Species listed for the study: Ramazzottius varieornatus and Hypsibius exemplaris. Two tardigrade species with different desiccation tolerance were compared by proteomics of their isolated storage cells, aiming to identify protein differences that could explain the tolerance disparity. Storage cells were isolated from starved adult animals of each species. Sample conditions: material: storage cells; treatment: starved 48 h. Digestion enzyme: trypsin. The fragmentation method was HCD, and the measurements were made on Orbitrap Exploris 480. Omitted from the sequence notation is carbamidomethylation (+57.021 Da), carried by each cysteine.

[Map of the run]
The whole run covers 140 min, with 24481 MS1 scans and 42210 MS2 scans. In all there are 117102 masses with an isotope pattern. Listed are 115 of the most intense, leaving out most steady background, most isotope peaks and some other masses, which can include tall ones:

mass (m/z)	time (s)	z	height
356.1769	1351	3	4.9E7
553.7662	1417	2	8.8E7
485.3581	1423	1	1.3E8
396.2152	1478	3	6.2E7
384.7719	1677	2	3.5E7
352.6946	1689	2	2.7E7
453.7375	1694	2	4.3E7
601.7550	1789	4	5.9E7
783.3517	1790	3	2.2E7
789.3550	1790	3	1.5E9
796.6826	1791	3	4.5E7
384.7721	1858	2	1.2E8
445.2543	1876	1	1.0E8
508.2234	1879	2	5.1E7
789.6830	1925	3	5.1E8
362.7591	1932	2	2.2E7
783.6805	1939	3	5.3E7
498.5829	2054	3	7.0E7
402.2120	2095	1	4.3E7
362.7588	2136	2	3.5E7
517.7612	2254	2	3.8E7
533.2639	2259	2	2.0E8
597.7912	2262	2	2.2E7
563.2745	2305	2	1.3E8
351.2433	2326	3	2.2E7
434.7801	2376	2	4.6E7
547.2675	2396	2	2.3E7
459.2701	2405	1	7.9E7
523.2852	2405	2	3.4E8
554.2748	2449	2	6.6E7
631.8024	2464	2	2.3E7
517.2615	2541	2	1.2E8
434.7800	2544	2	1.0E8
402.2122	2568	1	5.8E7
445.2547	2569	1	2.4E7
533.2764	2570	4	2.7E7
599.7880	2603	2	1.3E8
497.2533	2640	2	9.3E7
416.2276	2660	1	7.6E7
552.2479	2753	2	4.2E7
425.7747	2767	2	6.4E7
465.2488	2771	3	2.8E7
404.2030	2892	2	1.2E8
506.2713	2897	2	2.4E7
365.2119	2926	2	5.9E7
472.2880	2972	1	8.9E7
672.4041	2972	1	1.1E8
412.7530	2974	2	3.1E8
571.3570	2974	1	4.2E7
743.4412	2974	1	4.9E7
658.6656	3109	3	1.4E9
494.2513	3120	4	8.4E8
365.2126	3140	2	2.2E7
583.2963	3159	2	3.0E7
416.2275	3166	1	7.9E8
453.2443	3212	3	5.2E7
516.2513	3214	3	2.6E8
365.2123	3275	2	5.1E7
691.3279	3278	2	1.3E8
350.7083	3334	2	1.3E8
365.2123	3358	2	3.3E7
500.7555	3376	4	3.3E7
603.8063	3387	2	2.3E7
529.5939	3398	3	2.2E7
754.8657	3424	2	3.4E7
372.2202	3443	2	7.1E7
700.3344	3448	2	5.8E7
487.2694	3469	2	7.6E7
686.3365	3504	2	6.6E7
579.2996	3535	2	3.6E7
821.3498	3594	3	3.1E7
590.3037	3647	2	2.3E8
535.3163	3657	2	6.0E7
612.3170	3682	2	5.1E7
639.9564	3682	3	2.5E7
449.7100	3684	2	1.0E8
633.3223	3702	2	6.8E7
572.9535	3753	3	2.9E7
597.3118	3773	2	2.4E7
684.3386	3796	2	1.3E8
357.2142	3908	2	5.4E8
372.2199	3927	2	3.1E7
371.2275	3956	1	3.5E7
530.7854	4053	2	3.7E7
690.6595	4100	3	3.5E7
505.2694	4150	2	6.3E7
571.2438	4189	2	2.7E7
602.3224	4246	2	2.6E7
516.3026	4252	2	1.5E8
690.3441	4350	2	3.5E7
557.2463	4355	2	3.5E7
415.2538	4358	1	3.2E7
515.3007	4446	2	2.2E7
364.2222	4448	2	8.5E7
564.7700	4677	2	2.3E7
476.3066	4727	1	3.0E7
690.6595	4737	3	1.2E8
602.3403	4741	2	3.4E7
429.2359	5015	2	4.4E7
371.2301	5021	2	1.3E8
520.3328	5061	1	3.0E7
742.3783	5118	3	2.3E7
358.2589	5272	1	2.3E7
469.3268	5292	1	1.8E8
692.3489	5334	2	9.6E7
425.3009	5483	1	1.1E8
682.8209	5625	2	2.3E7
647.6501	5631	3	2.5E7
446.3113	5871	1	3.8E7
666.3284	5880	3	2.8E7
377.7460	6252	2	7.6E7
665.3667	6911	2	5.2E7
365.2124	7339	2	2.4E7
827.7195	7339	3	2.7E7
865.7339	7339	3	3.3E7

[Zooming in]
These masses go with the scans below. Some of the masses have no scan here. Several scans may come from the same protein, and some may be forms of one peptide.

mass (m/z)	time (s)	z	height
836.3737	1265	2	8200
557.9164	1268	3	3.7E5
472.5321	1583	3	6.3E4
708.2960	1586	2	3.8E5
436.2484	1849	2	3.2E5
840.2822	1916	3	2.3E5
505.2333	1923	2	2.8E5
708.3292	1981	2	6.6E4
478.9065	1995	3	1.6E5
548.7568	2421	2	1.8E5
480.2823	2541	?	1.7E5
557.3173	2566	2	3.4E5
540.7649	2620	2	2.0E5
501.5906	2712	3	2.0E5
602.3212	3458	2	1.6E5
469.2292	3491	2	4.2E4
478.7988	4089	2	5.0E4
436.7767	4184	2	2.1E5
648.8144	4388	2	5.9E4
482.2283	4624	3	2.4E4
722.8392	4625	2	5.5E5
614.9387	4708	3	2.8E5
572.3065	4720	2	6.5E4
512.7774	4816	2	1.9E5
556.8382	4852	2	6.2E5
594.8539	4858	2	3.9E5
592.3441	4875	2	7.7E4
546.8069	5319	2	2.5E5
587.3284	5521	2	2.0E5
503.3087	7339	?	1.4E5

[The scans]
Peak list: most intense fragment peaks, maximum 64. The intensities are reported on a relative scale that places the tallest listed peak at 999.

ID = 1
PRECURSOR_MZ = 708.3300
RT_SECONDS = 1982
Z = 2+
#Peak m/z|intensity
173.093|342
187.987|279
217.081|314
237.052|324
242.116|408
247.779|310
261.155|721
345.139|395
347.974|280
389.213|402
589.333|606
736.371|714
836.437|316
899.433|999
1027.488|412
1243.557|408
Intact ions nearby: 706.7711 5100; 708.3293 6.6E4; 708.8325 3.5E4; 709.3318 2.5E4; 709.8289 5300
Suggested sequence: ATSEQYM(ox)SIQNK, probability 0.99
Source protein: RNA-binding protein (BV898_13844, A0A1W0W9J2)
Fragment annotation:
m/z 261.155: y2 +NK
m/z 389.213: y3 +Q
m/z 589.333: y5 +SI
m/z 736.371: y6 +M(ox)
m/z 899.433: y7 +Y
m/z 1027.488: y8 +Q
m/z 1243.557: y10 +SE
m/z 173.093: b2 +AT
m/z 242.116: b3-H2O
m/z 217.081: internal SE
m/z 345.139: internal SEQ

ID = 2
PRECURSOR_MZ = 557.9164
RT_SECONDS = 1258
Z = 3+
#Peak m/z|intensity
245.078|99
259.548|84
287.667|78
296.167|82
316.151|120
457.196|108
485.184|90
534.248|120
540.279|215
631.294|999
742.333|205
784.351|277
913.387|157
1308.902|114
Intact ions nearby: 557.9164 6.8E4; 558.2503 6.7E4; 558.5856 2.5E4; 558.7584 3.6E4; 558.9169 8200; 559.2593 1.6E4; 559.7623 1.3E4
Suggested sequence: AGKGPEEDEQPEEEK, probability 0.90
Source protein: 40S ribosomal protein S25 (BV898_08342, A0A1W0WQU1)
Fragment annotation:
m/z 534.248: y4
m/z 631.294: y5 +P
m/z 316.151: y5^2+
m/z 540.279: b6
m/z 784.351: b8 +ED
m/z 913.387: b9 +E
m/z 457.196: b9^2+
m/z 742.333: y6-NH3
m/z 296.167: b4-H2O
m/z 245.078: internal ED

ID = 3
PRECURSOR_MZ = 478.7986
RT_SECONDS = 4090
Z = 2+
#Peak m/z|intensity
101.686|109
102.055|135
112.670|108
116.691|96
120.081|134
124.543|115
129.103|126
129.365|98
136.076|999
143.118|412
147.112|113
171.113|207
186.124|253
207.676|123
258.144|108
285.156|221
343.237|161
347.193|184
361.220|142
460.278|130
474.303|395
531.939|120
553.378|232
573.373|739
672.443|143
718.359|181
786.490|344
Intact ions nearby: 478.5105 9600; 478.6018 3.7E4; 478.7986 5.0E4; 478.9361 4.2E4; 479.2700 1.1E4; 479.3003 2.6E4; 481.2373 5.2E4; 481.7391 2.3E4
Suggested sequence: GLNVVLVSR, probability 0.99
Source protein: Very-long-chain 3-oxoacyl-CoA reductase (BV898_06423, A0A1W0WWR6)
Fragment annotation:
m/z 361.220: y3 +VSR
m/z 474.303: y4 +L
m/z 573.373: y5 +V
m/z 672.443: y6 +V
m/z 786.490: y7 +N
m/z 171.113: b2 +GL
m/z 285.156: b3 +N
m/z 143.118: a2
Likely interfering peptide: KLTPIYEELAEK [z=3] - y1 147.112, b3 343.237, y3 347.193, y4 460.278, y6 718.359

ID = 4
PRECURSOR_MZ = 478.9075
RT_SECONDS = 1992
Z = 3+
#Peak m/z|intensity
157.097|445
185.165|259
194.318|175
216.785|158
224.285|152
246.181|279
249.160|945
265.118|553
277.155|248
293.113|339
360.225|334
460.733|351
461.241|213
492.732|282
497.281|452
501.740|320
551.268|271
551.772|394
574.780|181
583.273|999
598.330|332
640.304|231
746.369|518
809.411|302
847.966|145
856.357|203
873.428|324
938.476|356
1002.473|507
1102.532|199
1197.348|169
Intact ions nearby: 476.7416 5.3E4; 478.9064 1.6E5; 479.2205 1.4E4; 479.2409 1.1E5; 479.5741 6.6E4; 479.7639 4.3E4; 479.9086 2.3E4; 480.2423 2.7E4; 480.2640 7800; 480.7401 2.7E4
Suggested sequence: GVIYEM(ox)QTHNVK, probability 0.99
Source protein: Protein NipSnap (BV898_11353, A0A1W0WGW8)
Fragment annotation:
m/z 246.181: y2 +VK
m/z 360.225: y3 +N
m/z 497.281: y4 +H
m/z 598.330: y5 +T
m/z 873.428: y7 +M(ox)Q
m/z 1002.473: y8 +E
m/z 501.740: y8^2+
m/z 583.273: y9^2+ +Y
m/z 157.097: b2 +GV
m/z 938.476: y8-CH4SO
m/z 492.732: y8-H2O^2+
m/z 551.268: y9-CH4SO^2+
m/z 249.160: internal IY-CO
m/z 265.118: internal YE-CO
m/z 277.155: internal IY
m/z 293.113: internal YE

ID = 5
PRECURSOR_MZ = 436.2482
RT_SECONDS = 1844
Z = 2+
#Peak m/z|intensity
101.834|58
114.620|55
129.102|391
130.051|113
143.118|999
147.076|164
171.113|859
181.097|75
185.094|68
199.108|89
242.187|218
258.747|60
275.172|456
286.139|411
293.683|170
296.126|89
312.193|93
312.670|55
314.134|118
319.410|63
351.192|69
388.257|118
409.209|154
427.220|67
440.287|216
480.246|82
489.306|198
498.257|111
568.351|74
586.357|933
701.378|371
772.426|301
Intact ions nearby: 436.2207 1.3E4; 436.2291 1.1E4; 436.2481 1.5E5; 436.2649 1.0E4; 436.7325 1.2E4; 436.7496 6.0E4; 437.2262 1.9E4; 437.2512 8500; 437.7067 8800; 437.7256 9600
Suggested sequence: VADPTLKQ, probability 0.99
Source protein: Heterochromatin-associated protein MENT (BV898_16905, A0A9X6NLC7)
Fragment annotation:
m/z 147.076: y1 +Q
m/z 275.172: y2 +K
m/z 388.257: y3 +L
m/z 489.306: y4 +T
m/z 586.357: y5 +P
m/z 293.683: y5^2+
m/z 701.378: y6 +D
m/z 351.192: y6^2+
m/z 772.426: y7 +A
m/z 171.113: b2 +VA
m/z 286.139: b3 +D
m/z 130.051: y1-NH3
m/z 568.351: y5-H2O
m/z 143.118: a2
m/z 181.097: internal PT-H2O
m/z 199.108: internal PT
m/z 242.187: internal LK
m/z 296.126: internal DPT-H2O
m/z 312.193: internal PTL
m/z 314.134: internal DPT
m/z 427.220: internal DPTL
m/z 440.287: internal PTLK

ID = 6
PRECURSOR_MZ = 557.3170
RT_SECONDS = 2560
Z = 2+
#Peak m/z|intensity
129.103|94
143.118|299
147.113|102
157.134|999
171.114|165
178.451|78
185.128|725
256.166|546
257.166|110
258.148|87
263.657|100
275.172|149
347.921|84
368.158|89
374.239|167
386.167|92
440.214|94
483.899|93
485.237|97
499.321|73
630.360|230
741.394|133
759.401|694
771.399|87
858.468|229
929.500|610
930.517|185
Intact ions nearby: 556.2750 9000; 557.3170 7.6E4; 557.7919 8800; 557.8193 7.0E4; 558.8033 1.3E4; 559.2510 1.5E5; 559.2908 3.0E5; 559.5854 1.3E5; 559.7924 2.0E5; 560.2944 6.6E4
Suggested sequence: ALAVENAAVQK, probability 0.99
Source protein: Very-long-chain 3-oxoacyl-CoA reductase (BV898_06423, A0A1W0WWR6)
Fragment annotation:
m/z 147.113: y1 +K
m/z 275.172: y2 +Q
m/z 374.239: y3 +V
m/z 630.360: y6 +NAA
m/z 759.401: y7 +E
m/z 858.468: y8 +V
m/z 929.500: y9 +A
m/z 185.128: b2 +AL
m/z 256.166: b3 +A
m/z 129.103: y1-H2O
m/z 258.148: y2-NH3
m/z 741.394: y7-H2O
m/z 157.134: a2
m/z 143.118: internal AV-CO
m/z 171.114: internal AV
m/z 386.167: internal ENAA

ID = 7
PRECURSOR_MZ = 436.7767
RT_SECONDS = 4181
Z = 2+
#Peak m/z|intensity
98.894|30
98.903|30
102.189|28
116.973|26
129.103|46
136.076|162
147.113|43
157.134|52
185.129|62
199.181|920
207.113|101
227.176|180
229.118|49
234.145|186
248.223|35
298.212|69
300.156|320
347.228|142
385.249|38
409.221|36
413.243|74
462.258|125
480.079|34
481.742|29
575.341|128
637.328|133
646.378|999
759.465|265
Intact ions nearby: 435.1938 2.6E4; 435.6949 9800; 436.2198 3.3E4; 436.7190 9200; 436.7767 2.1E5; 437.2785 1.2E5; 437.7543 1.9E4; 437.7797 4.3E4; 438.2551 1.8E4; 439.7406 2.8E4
Suggested sequence: IIAIDLSK, probability 0.98
Source protein: Very-long-chain 3-oxoacyl-CoA reductase (BV898_06423, A0A1W0WWR6)
Fragment annotation:
m/z 147.113: y1 +K
m/z 234.145: y2 +S
m/z 347.228: y3 +L
m/z 462.258: y4 +D
m/z 575.341: y5 +I
m/z 646.378: y6 +A
m/z 759.465: y7 +I
m/z 227.176: b2 +II
m/z 298.212: b3 +A
m/z 129.103: y1-H2O
m/z 199.181: a2
m/z 157.134: internal IA-CO
m/z 185.129: internal IA
m/z 229.118: internal ID
m/z 300.156: internal AID
m/z 413.243: internal IAID

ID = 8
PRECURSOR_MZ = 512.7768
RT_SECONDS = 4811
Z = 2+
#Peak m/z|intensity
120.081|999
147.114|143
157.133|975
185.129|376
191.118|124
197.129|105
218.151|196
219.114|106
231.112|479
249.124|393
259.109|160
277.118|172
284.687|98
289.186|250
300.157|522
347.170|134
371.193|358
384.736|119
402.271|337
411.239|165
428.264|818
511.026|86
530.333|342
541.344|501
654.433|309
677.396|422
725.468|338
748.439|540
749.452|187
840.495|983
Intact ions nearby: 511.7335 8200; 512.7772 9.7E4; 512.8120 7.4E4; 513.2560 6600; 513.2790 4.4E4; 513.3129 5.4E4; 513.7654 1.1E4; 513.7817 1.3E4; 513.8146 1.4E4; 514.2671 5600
Suggested sequence: EFAFQLAAK, probability 0.99
Source protein: Very-long-chain 3-oxoacyl-CoA reductase (BV898_06423, A0A1W0WWR6)
Fragment annotation:
m/z 147.114: y1 +K
m/z 218.151: y2 +A
m/z 289.186: y3 +A
m/z 402.271: y4 +L
m/z 530.333: y5 +Q
m/z 677.396: y6 +F
m/z 748.439: y7 +A
m/z 277.118: b2 +EF
m/z 259.109: b2-H2O
m/z 249.124: a2
m/z 347.170: internal AFQ
m/z 120.081: immonium F

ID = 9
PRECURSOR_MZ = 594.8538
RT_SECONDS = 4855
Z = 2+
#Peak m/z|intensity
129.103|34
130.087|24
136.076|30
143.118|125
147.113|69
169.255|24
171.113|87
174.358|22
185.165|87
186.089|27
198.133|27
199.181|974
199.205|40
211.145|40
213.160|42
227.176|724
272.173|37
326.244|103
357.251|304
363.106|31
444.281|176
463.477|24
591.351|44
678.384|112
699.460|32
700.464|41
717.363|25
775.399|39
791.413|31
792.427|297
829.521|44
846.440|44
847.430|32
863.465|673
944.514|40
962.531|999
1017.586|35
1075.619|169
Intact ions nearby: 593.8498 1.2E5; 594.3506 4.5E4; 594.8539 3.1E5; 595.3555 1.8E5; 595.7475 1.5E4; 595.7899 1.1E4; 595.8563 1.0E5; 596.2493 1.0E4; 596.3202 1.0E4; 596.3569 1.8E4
Suggested sequence: ILVANSFSPLK, probability 0.99
Source protein: Protein NipSnap (BV898_11353, A0A1W0WGW8)
Fragment annotation:
m/z 147.113: y1 +K
m/z 357.251: y3 +PL
m/z 444.281: y4 +S
m/z 591.351: y5 +F
m/z 678.384: y6 +S
m/z 792.427: y7 +N
m/z 863.465: y8 +A
m/z 962.531: y9 +V
m/z 1075.619: y10 +L
m/z 227.176: b2 +IL
m/z 326.244: b3 +V
m/z 129.103: y1-H2O
m/z 130.087: y1-NH3
m/z 775.399: y7-NH3
m/z 846.440: y8-NH3
m/z 944.514: y9-H2O
m/z 199.181: a2
m/z 143.118: internal VA-CO
m/z 171.113: internal VA
m/z 185.165: internal LV-CO
m/z 186.089: internal AN
m/z 211.145: internal PL
m/z 213.160: internal LV

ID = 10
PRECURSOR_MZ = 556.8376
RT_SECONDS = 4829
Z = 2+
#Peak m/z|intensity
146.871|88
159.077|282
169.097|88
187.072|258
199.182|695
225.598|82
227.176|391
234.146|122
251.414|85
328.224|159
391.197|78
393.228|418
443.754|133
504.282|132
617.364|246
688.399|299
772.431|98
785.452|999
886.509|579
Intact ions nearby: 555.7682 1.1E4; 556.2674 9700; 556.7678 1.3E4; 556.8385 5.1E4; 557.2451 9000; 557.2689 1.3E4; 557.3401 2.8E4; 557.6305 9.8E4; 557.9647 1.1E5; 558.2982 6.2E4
Suggested sequence: LITPAILSER, probability 0.99
Source protein: 40S ribosomal protein S25 (BV898_08342, A0A1W0WQU1)
Fragment annotation:
m/z 391.197: y3 +SER
m/z 504.282: y4 +L
m/z 617.364: y5 +I
m/z 688.399: y6 +A
m/z 785.452: y7 +P
m/z 393.228: y7^2+
m/z 886.509: y8 +T
m/z 443.754: y8^2+
m/z 227.176: b2 +LI
m/z 328.224: b3 +T
m/z 199.182: a2
m/z 169.097: internal PA

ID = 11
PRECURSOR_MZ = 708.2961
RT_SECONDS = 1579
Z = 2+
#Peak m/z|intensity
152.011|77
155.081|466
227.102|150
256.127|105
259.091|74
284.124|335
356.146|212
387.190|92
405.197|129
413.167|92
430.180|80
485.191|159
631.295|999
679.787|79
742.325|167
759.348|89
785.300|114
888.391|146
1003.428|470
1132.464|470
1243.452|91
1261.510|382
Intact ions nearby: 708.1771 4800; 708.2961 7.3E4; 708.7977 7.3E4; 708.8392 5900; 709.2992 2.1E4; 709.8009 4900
Suggested sequence: GPEEDEQPEEEK, probability 0.99
Source protein: 40S ribosomal protein S25 (BV898_08342, A0A1W0WQU1)
Fragment annotation:
m/z 405.197: y3 +EEK
m/z 631.295: y5 +PE
m/z 759.348: y6 +Q
m/z 888.391: y7 +E
m/z 1003.428: y8 +D
m/z 1132.464: y9 +E
m/z 1261.510: y10 +E
m/z 679.787: y11^2+ +P
m/z 155.081: b2 +GP
m/z 284.124: b3 +E
m/z 413.167: b4 +E
m/z 785.300: b7 +DEQ
m/z 387.190: y3-H2O
m/z 742.325: y6-NH3
m/z 256.127: a3
m/z 227.102: internal PE
m/z 259.091: internal EE
m/z 356.146: internal PEE
m/z 485.191: internal PEEE

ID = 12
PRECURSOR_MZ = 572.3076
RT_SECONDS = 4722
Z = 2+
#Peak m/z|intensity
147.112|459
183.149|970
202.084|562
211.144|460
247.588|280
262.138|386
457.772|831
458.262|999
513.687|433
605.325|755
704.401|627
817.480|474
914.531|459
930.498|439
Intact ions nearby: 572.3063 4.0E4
Suggested sequence: NDPLVFPVDK, probability 0.99
Source protein: Guanine nucleotide-binding protein subunit gamma (RvY_15926, A0A1D1VXQ5, Ramazzottius varieornatus)
Fragment annotation:
m/z 147.112: y1 +K
m/z 262.138: y2 +D
m/z 458.262: y4 +PV
m/z 605.325: y5 +F
m/z 704.401: y6 +V
m/z 817.480: y7 +L
m/z 914.531: y8 +P
m/z 457.772: y8^2+
m/z 202.084: a2
m/z 183.149: internal PL-CO
m/z 211.144: internal PL

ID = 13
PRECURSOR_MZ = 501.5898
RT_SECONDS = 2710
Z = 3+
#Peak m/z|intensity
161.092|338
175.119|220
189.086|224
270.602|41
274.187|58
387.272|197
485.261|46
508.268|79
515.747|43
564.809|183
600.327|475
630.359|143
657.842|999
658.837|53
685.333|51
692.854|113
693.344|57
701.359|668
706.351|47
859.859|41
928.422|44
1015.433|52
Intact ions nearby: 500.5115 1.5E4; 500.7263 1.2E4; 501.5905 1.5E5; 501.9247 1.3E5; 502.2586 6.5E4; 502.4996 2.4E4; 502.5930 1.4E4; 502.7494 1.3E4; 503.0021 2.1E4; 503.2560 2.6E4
Suggested sequence: TSDALRNDQDLVR, probability 0.99
Source protein: Protein NipSnap (BV898_11353, A0A1W0WGW8)
Fragment annotation:
m/z 175.119: y1 +R
m/z 274.187: y2 +V
m/z 387.272: y3 +L
m/z 630.359: y5 +QD
m/z 508.268: y8^2+ +RND
m/z 564.809: y9^2+ +L
m/z 600.327: y10^2+ +A
m/z 657.842: y11^2+ +D
m/z 701.359: y12^2+ +S
m/z 189.086: b2 +TS
m/z 161.092: a2

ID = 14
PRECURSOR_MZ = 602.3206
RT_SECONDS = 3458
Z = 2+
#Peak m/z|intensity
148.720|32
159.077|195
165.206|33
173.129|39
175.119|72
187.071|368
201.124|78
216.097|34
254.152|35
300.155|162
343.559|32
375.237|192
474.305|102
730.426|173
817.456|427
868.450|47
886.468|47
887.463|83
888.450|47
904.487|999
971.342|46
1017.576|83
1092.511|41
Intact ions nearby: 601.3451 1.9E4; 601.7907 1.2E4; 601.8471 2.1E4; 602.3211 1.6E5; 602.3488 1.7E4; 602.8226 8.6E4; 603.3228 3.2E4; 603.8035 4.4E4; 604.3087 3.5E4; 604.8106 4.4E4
Suggested sequence: DALSSQQVSLR, probability 0.99
Source protein: Uncharacterized protein (BV898_01093, A0A1W0XD62)
Fragment annotation:
m/z 175.119: y1 +R
m/z 375.237: y3 +SL
m/z 474.305: y4 +V
m/z 730.426: y6 +QQ
m/z 817.456: y7 +S
m/z 904.487: y8 +S
m/z 1017.576: y9 +L
m/z 187.071: b2 +DA
m/z 300.155: b3 +L
m/z 886.468: y8-H2O
m/z 887.463: y8-NH3
m/z 159.077: a2
m/z 173.129: internal LS-CO
m/z 201.124: internal LS
m/z 216.097: internal SQ

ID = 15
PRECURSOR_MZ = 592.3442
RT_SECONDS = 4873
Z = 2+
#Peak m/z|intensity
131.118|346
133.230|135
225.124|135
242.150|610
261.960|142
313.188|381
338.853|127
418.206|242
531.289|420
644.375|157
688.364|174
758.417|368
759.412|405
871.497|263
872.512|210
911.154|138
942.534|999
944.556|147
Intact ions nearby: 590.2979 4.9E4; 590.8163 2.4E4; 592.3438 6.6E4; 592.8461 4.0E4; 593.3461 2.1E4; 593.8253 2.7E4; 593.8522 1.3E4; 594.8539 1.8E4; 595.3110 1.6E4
Suggested sequence: LQAINLLGGER, probability 0.99
Source protein: L-dopachrome isomerase (BV898_04073, A0A1W0X305)
Fragment annotation:
m/z 418.206: y4
m/z 531.289: y5 +L
m/z 644.375: y6 +L
m/z 758.417: y7 +N
m/z 871.497: y8 +I
m/z 942.534: y9 +A
m/z 242.150: b2 +LQ
m/z 313.188: b3 +A
m/z 225.124: b2-NH3

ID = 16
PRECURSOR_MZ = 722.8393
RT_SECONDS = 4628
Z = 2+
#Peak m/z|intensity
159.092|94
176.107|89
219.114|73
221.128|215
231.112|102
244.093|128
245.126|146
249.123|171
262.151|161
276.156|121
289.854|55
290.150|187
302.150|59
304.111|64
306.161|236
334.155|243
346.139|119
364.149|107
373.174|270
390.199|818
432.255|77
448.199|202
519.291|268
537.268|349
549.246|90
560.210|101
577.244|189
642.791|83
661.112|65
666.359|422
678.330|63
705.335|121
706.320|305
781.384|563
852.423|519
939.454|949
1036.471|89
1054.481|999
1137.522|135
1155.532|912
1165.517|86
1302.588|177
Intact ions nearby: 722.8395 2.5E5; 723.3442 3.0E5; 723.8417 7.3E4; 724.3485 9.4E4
Suggested sequence: AAFTDSADFSGISR, probability 0.99
Source protein: Heterochromatin-associated protein MENT (BV898_16905, A0A9X6NLC7)
Fragment annotation:
m/z 262.151: y2 +SR
m/z 432.255: y4 +GI
m/z 519.291: y5 +S
m/z 666.359: y6 +F
m/z 781.384: y7 +D
m/z 852.423: y8 +A
m/z 939.454: y9 +S
m/z 1054.481: y10 +D
m/z 1155.532: y11 +T
m/z 1302.588: y12 +F
m/z 290.150: b3 +AAF
m/z 245.126: y2-NH3
m/z 1036.471: y10-H2O
m/z 1137.522: y11-H2O
m/z 642.791: y12-H2O^2+
m/z 1165.517: b12-H2O
m/z 219.114: internal AF
m/z 221.128: internal FT-CO
m/z 231.112: internal FT-H2O
m/z 249.123: internal FT
m/z 346.139: internal FTD-H2O
m/z 364.149: internal FTD

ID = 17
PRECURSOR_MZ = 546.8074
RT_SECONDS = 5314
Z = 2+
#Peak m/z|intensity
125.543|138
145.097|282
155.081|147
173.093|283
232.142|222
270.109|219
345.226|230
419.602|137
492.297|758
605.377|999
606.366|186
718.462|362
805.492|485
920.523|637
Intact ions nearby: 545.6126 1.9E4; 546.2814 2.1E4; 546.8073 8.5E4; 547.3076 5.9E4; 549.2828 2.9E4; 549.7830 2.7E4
Suggested sequence: ATDSLLFIGR, probability 0.99
Source protein: Heterochromatin-associated protein MENT (BV898_16905, A0A9X6NLC7)
Fragment annotation:
m/z 232.142: y2 +GR
m/z 345.226: y3 +I
m/z 492.297: y4 +F
m/z 605.377: y5 +L
m/z 718.462: y6 +L
m/z 805.492: y7 +S
m/z 920.523: y8 +D
m/z 173.093: b2 +AT
m/z 155.081: b2-H2O
m/z 270.109: b3-H2O
m/z 145.097: a2

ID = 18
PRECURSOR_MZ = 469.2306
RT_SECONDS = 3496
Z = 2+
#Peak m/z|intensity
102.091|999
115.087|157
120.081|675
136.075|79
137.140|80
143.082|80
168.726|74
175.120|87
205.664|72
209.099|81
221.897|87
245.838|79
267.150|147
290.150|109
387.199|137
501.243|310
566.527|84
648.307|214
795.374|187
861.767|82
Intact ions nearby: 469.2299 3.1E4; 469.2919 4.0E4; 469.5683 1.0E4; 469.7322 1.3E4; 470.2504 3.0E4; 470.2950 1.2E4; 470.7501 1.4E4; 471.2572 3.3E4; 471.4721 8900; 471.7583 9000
Suggested sequence: AAFFNPDR, probability 0.99
Source protein: UV excision repair protein RAD23 (BV898_03001, A0A1W0X607)
Fragment annotation:
m/z 175.120: y1 +R
m/z 387.199: y3 +PD
m/z 501.243: y4 +N
m/z 795.374: y6 +FF
m/z 143.082: b2 +AA
m/z 290.150: b3 +F
m/z 648.307: b6 +FNP
m/z 115.087: a2
m/z 120.081: immonium F

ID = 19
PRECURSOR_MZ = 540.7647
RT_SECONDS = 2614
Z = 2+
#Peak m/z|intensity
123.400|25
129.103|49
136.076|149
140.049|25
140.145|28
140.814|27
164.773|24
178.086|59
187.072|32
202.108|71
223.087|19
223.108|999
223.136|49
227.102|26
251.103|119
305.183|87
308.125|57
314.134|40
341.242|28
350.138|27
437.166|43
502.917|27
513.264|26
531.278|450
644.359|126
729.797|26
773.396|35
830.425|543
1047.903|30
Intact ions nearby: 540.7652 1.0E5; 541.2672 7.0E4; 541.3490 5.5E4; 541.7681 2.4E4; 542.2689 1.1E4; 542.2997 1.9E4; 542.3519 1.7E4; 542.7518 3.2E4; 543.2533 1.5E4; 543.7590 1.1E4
Suggested sequence: SYGEIPESAK, probability 0.99
Source protein: Eukaryotic translation initiation factor 4C (BV898_09258, A0A1W0WN15)
Fragment annotation:
m/z 305.183: y3 +SAK
m/z 531.278: y5 +PE
m/z 644.359: y6 +I
m/z 773.396: y7 +E
m/z 830.425: y8 +G
m/z 251.103: b2 +SY
m/z 308.125: b3 +G
m/z 437.166: b4 +E
m/z 129.103: y1-H2O
m/z 513.264: y5-H2O
m/z 223.108: a2
m/z 187.072: internal GE
m/z 227.102: internal PE
m/z 314.134: internal PES
m/z 350.138: internal YGE
m/z 136.076: immonium Y

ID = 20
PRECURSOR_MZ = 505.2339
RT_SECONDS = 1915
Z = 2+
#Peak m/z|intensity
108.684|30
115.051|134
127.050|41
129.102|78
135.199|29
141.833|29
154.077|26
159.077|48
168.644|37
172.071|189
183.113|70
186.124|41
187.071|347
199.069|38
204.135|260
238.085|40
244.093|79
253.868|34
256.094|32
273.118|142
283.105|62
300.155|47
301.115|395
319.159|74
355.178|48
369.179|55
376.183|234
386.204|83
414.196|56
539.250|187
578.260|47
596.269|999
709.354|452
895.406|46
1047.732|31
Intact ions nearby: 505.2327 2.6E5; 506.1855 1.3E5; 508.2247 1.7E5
Suggested sequence: GGGEIGYGDGK, probability 0.99
Source protein: Cytochrome b-c1 complex subunit 8 (BV898_15816, A0A9X6NDI4)
Fragment annotation:
m/z 204.135: y2 +GK
m/z 319.159: y3 +D
m/z 376.183: y4 +G
m/z 539.250: y5 +Y
m/z 596.269: y6 +G
m/z 709.354: y7 +I
m/z 355.178: y7^2+
m/z 895.406: y9 +GE
m/z 115.051: b2 +GG
m/z 172.071: b3 +G
m/z 301.115: b4 +E
m/z 414.196: b5 +I
m/z 129.102: y1-H2O
m/z 186.124: y2-H2O
m/z 578.260: y6-H2O
m/z 283.105: b4-H2O
m/z 273.118: a4
m/z 386.204: a5
m/z 159.077: internal GE-CO
m/z 187.071: internal GE
m/z 244.093: internal GGE
m/z 300.155: internal GEI

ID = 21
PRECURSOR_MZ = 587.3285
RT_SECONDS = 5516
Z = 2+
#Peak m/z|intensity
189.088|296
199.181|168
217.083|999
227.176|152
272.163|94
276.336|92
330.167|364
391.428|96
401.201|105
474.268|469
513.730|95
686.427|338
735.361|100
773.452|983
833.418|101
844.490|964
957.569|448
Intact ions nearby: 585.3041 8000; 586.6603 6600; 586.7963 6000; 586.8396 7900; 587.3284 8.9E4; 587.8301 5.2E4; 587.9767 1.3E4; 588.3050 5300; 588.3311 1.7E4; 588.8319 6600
Suggested sequence: SELASVLGLER, probability 0.99
Source protein: Heterochromatin-associated protein MENT (BV898_16905, A0A9X6NLC7)
Fragment annotation:
m/z 474.268: y4
m/z 686.427: y6 +VL
m/z 773.452: y7 +S
m/z 844.490: y8 +A
m/z 957.569: y9 +L
m/z 217.083: b2 +SE
m/z 330.167: b3 +L
m/z 401.201: b4 +A
m/z 189.088: a2
m/z 272.163: internal LAS

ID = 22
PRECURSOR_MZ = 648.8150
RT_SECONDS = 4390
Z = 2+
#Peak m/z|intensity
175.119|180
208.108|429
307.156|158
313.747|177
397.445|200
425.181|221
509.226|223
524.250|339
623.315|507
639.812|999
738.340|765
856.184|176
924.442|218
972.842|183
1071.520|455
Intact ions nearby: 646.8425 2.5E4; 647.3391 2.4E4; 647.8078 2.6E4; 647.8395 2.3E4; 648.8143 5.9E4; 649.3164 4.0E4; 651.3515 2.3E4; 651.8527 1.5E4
Suggested sequence: QPFSVDVGYER, probability 0.99
Source protein: Actin-related protein 3 (BV898_08104, A0A1W0WRH8)
Fragment annotation:
m/z 175.119: y1 +R
m/z 524.250: y4 +GYE
m/z 623.315: y5 +V
m/z 738.340: y6 +D
m/z 924.442: y8 +SV
m/z 1071.520: y9 +F
m/z 208.108: b2-H2O
m/z 639.812: prec-H2O^2+

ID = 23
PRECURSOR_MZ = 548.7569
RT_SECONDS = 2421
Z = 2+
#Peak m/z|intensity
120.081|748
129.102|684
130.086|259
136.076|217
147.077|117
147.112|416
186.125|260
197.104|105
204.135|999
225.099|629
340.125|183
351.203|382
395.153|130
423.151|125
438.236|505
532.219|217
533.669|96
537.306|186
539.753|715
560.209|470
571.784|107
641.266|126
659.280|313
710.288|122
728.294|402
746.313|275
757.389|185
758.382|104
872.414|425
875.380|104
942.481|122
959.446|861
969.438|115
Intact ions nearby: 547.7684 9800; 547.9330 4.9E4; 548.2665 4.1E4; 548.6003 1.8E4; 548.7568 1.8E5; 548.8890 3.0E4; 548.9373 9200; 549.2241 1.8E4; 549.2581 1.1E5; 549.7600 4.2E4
Suggested sequence: HSDGYVSFGK, probability 0.99
Source protein: Protein NipSnap (BV898_11353, A0A1W0WGW8)
Fragment annotation:
m/z 147.112: y1 +K
m/z 204.135: y2 +G
m/z 351.203: y3 +F
m/z 438.236: y4 +S
m/z 537.306: y5 +V
m/z 757.389: y7 +GY
m/z 872.414: y8 +D
m/z 959.446: y9 +S
m/z 225.099: b2 +HS
m/z 340.125: b3 +D
m/z 560.209: b5 +GY
m/z 659.280: b6 +V
m/z 746.313: b7 +S
m/z 129.102: y1-H2O
m/z 130.086: y1-NH3
m/z 186.125: y2-H2O
m/z 641.266: b6-H2O
m/z 728.294: b7-H2O
m/z 875.380: b8-H2O
m/z 197.104: a2
m/z 532.219: a5
m/z 539.753: prec-H2O^2+
m/z 423.151: internal SDGY
m/z 120.081: immonium F
m/z 136.076: immonium Y

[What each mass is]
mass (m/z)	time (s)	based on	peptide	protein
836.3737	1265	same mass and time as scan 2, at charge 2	AGKGPEEDEQPEEEK	40S ribosomal protein S25 (A0A1W0WQU1)
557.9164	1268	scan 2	AGKGPEEDEQPEEEK	40S ribosomal protein S25 (A0A1W0WQU1)
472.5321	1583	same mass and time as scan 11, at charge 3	GPEEDEQPEEEK	40S ribosomal protein S25 (A0A1W0WQU1)
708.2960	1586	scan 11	GPEEDEQPEEEK	40S ribosomal protein S25 (A0A1W0WQU1)
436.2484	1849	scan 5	VADPTLKQ	Heterochromatin-associated protein MENT (A0A9X6NLC7)
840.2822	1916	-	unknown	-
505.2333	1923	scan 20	GGGEIGYGDGK	Cytochrome b-c1 complex subunit 8 (A0A9X6NDI4)
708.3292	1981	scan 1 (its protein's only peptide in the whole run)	ATSEQYM(ox)SIQNK	RNA-binding protein (A0A1W0W9J2) (rests on one peptide)
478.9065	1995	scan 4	GVIYEM(ox)QTHNVK	Protein NipSnap (A0A1W0WGW8)
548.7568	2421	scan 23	HSDGYVSFGK	Protein NipSnap (A0A1W0WGW8)
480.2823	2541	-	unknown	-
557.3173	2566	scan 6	ALAVENAAVQK	Very-long-chain 3-oxoacyl-CoA reductase (A0A1W0WWR6)
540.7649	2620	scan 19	SYGEIPESAK	Eukaryotic translation initiation factor 4C (A0A1W0WN15)
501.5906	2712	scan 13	TSDALRNDQDLVR	Protein NipSnap (A0A1W0WGW8)
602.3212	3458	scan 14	DALSSQQVSLR	Uncharacterized protein (A0A1W0XD62)
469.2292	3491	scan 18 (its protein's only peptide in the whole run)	AAFFNPDR	UV excision repair protein RAD23 (A0A1W0X607) (rests on one peptide)
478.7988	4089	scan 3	GLNVVLVSR	Very-long-chain 3-oxoacyl-CoA reductase (A0A1W0WWR6)
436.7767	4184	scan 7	IIAIDLSK	Very-long-chain 3-oxoacyl-CoA reductase (A0A1W0WWR6)
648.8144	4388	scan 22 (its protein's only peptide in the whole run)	QPFSVDVGYER	Actin-related protein 3 (A0A1W0WRH8) (rests on one peptide)
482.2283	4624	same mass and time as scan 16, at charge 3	AAFTDSADFSGISR	Heterochromatin-associated protein MENT (A0A9X6NLC7)
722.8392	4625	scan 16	AAFTDSADFSGISR	Heterochromatin-associated protein MENT (A0A9X6NLC7)
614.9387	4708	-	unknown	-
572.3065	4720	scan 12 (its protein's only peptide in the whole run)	NDPLVFPVDK	Guanine nucleotide-binding protein subunit gamma (A0A1D1VXQ5) (rests on one peptide)
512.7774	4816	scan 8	EFAFQLAAK	Very-long-chain 3-oxoacyl-CoA reductase (A0A1W0WWR6)
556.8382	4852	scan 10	LITPAILSER	40S ribosomal protein S25 (A0A1W0WQU1)
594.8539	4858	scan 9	ILVANSFSPLK	Protein NipSnap (A0A1W0WGW8)
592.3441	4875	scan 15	LQAINLLGGER	L-dopachrome isomerase (A0A1W0X305)
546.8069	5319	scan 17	ATDSLLFIGR	Heterochromatin-associated protein MENT (A0A9X6NLC7)
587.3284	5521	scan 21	SELASVLGLER	Heterochromatin-associated protein MENT (A0A9X6NLC7)
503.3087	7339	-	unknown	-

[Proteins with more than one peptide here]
- Scans 2, 10 and 11: 3 peptides of 40S ribosomal protein S25 (BV898_08342, A0A1W0WQU1). These scans cover residues 64-73 and 109-123 of its 153 residues.
- Scans 3, 6, 7 and 8: 4 peptides of Very-long-chain 3-oxoacyl-CoA reductase (BV898_06423, A0A1W0WWR6). These scans cover residues 27-37, 99-116 and 138-145 of its 331 residues.
- Scans 4, 9, 13 and 23: 4 peptides of Protein NipSnap (BV898_11353, A0A1W0WGW8). These scans cover residues 91-102, 152-174 and 298-308 of its 308 residues.
- Scans 5, 16, 17 and 21: 4 peptides of Heterochromatin-associated protein MENT (BV898_16905, A0A9X6NLC7). These scans cover residues 67-77, 305-318 and 380-397 of its 397 residues.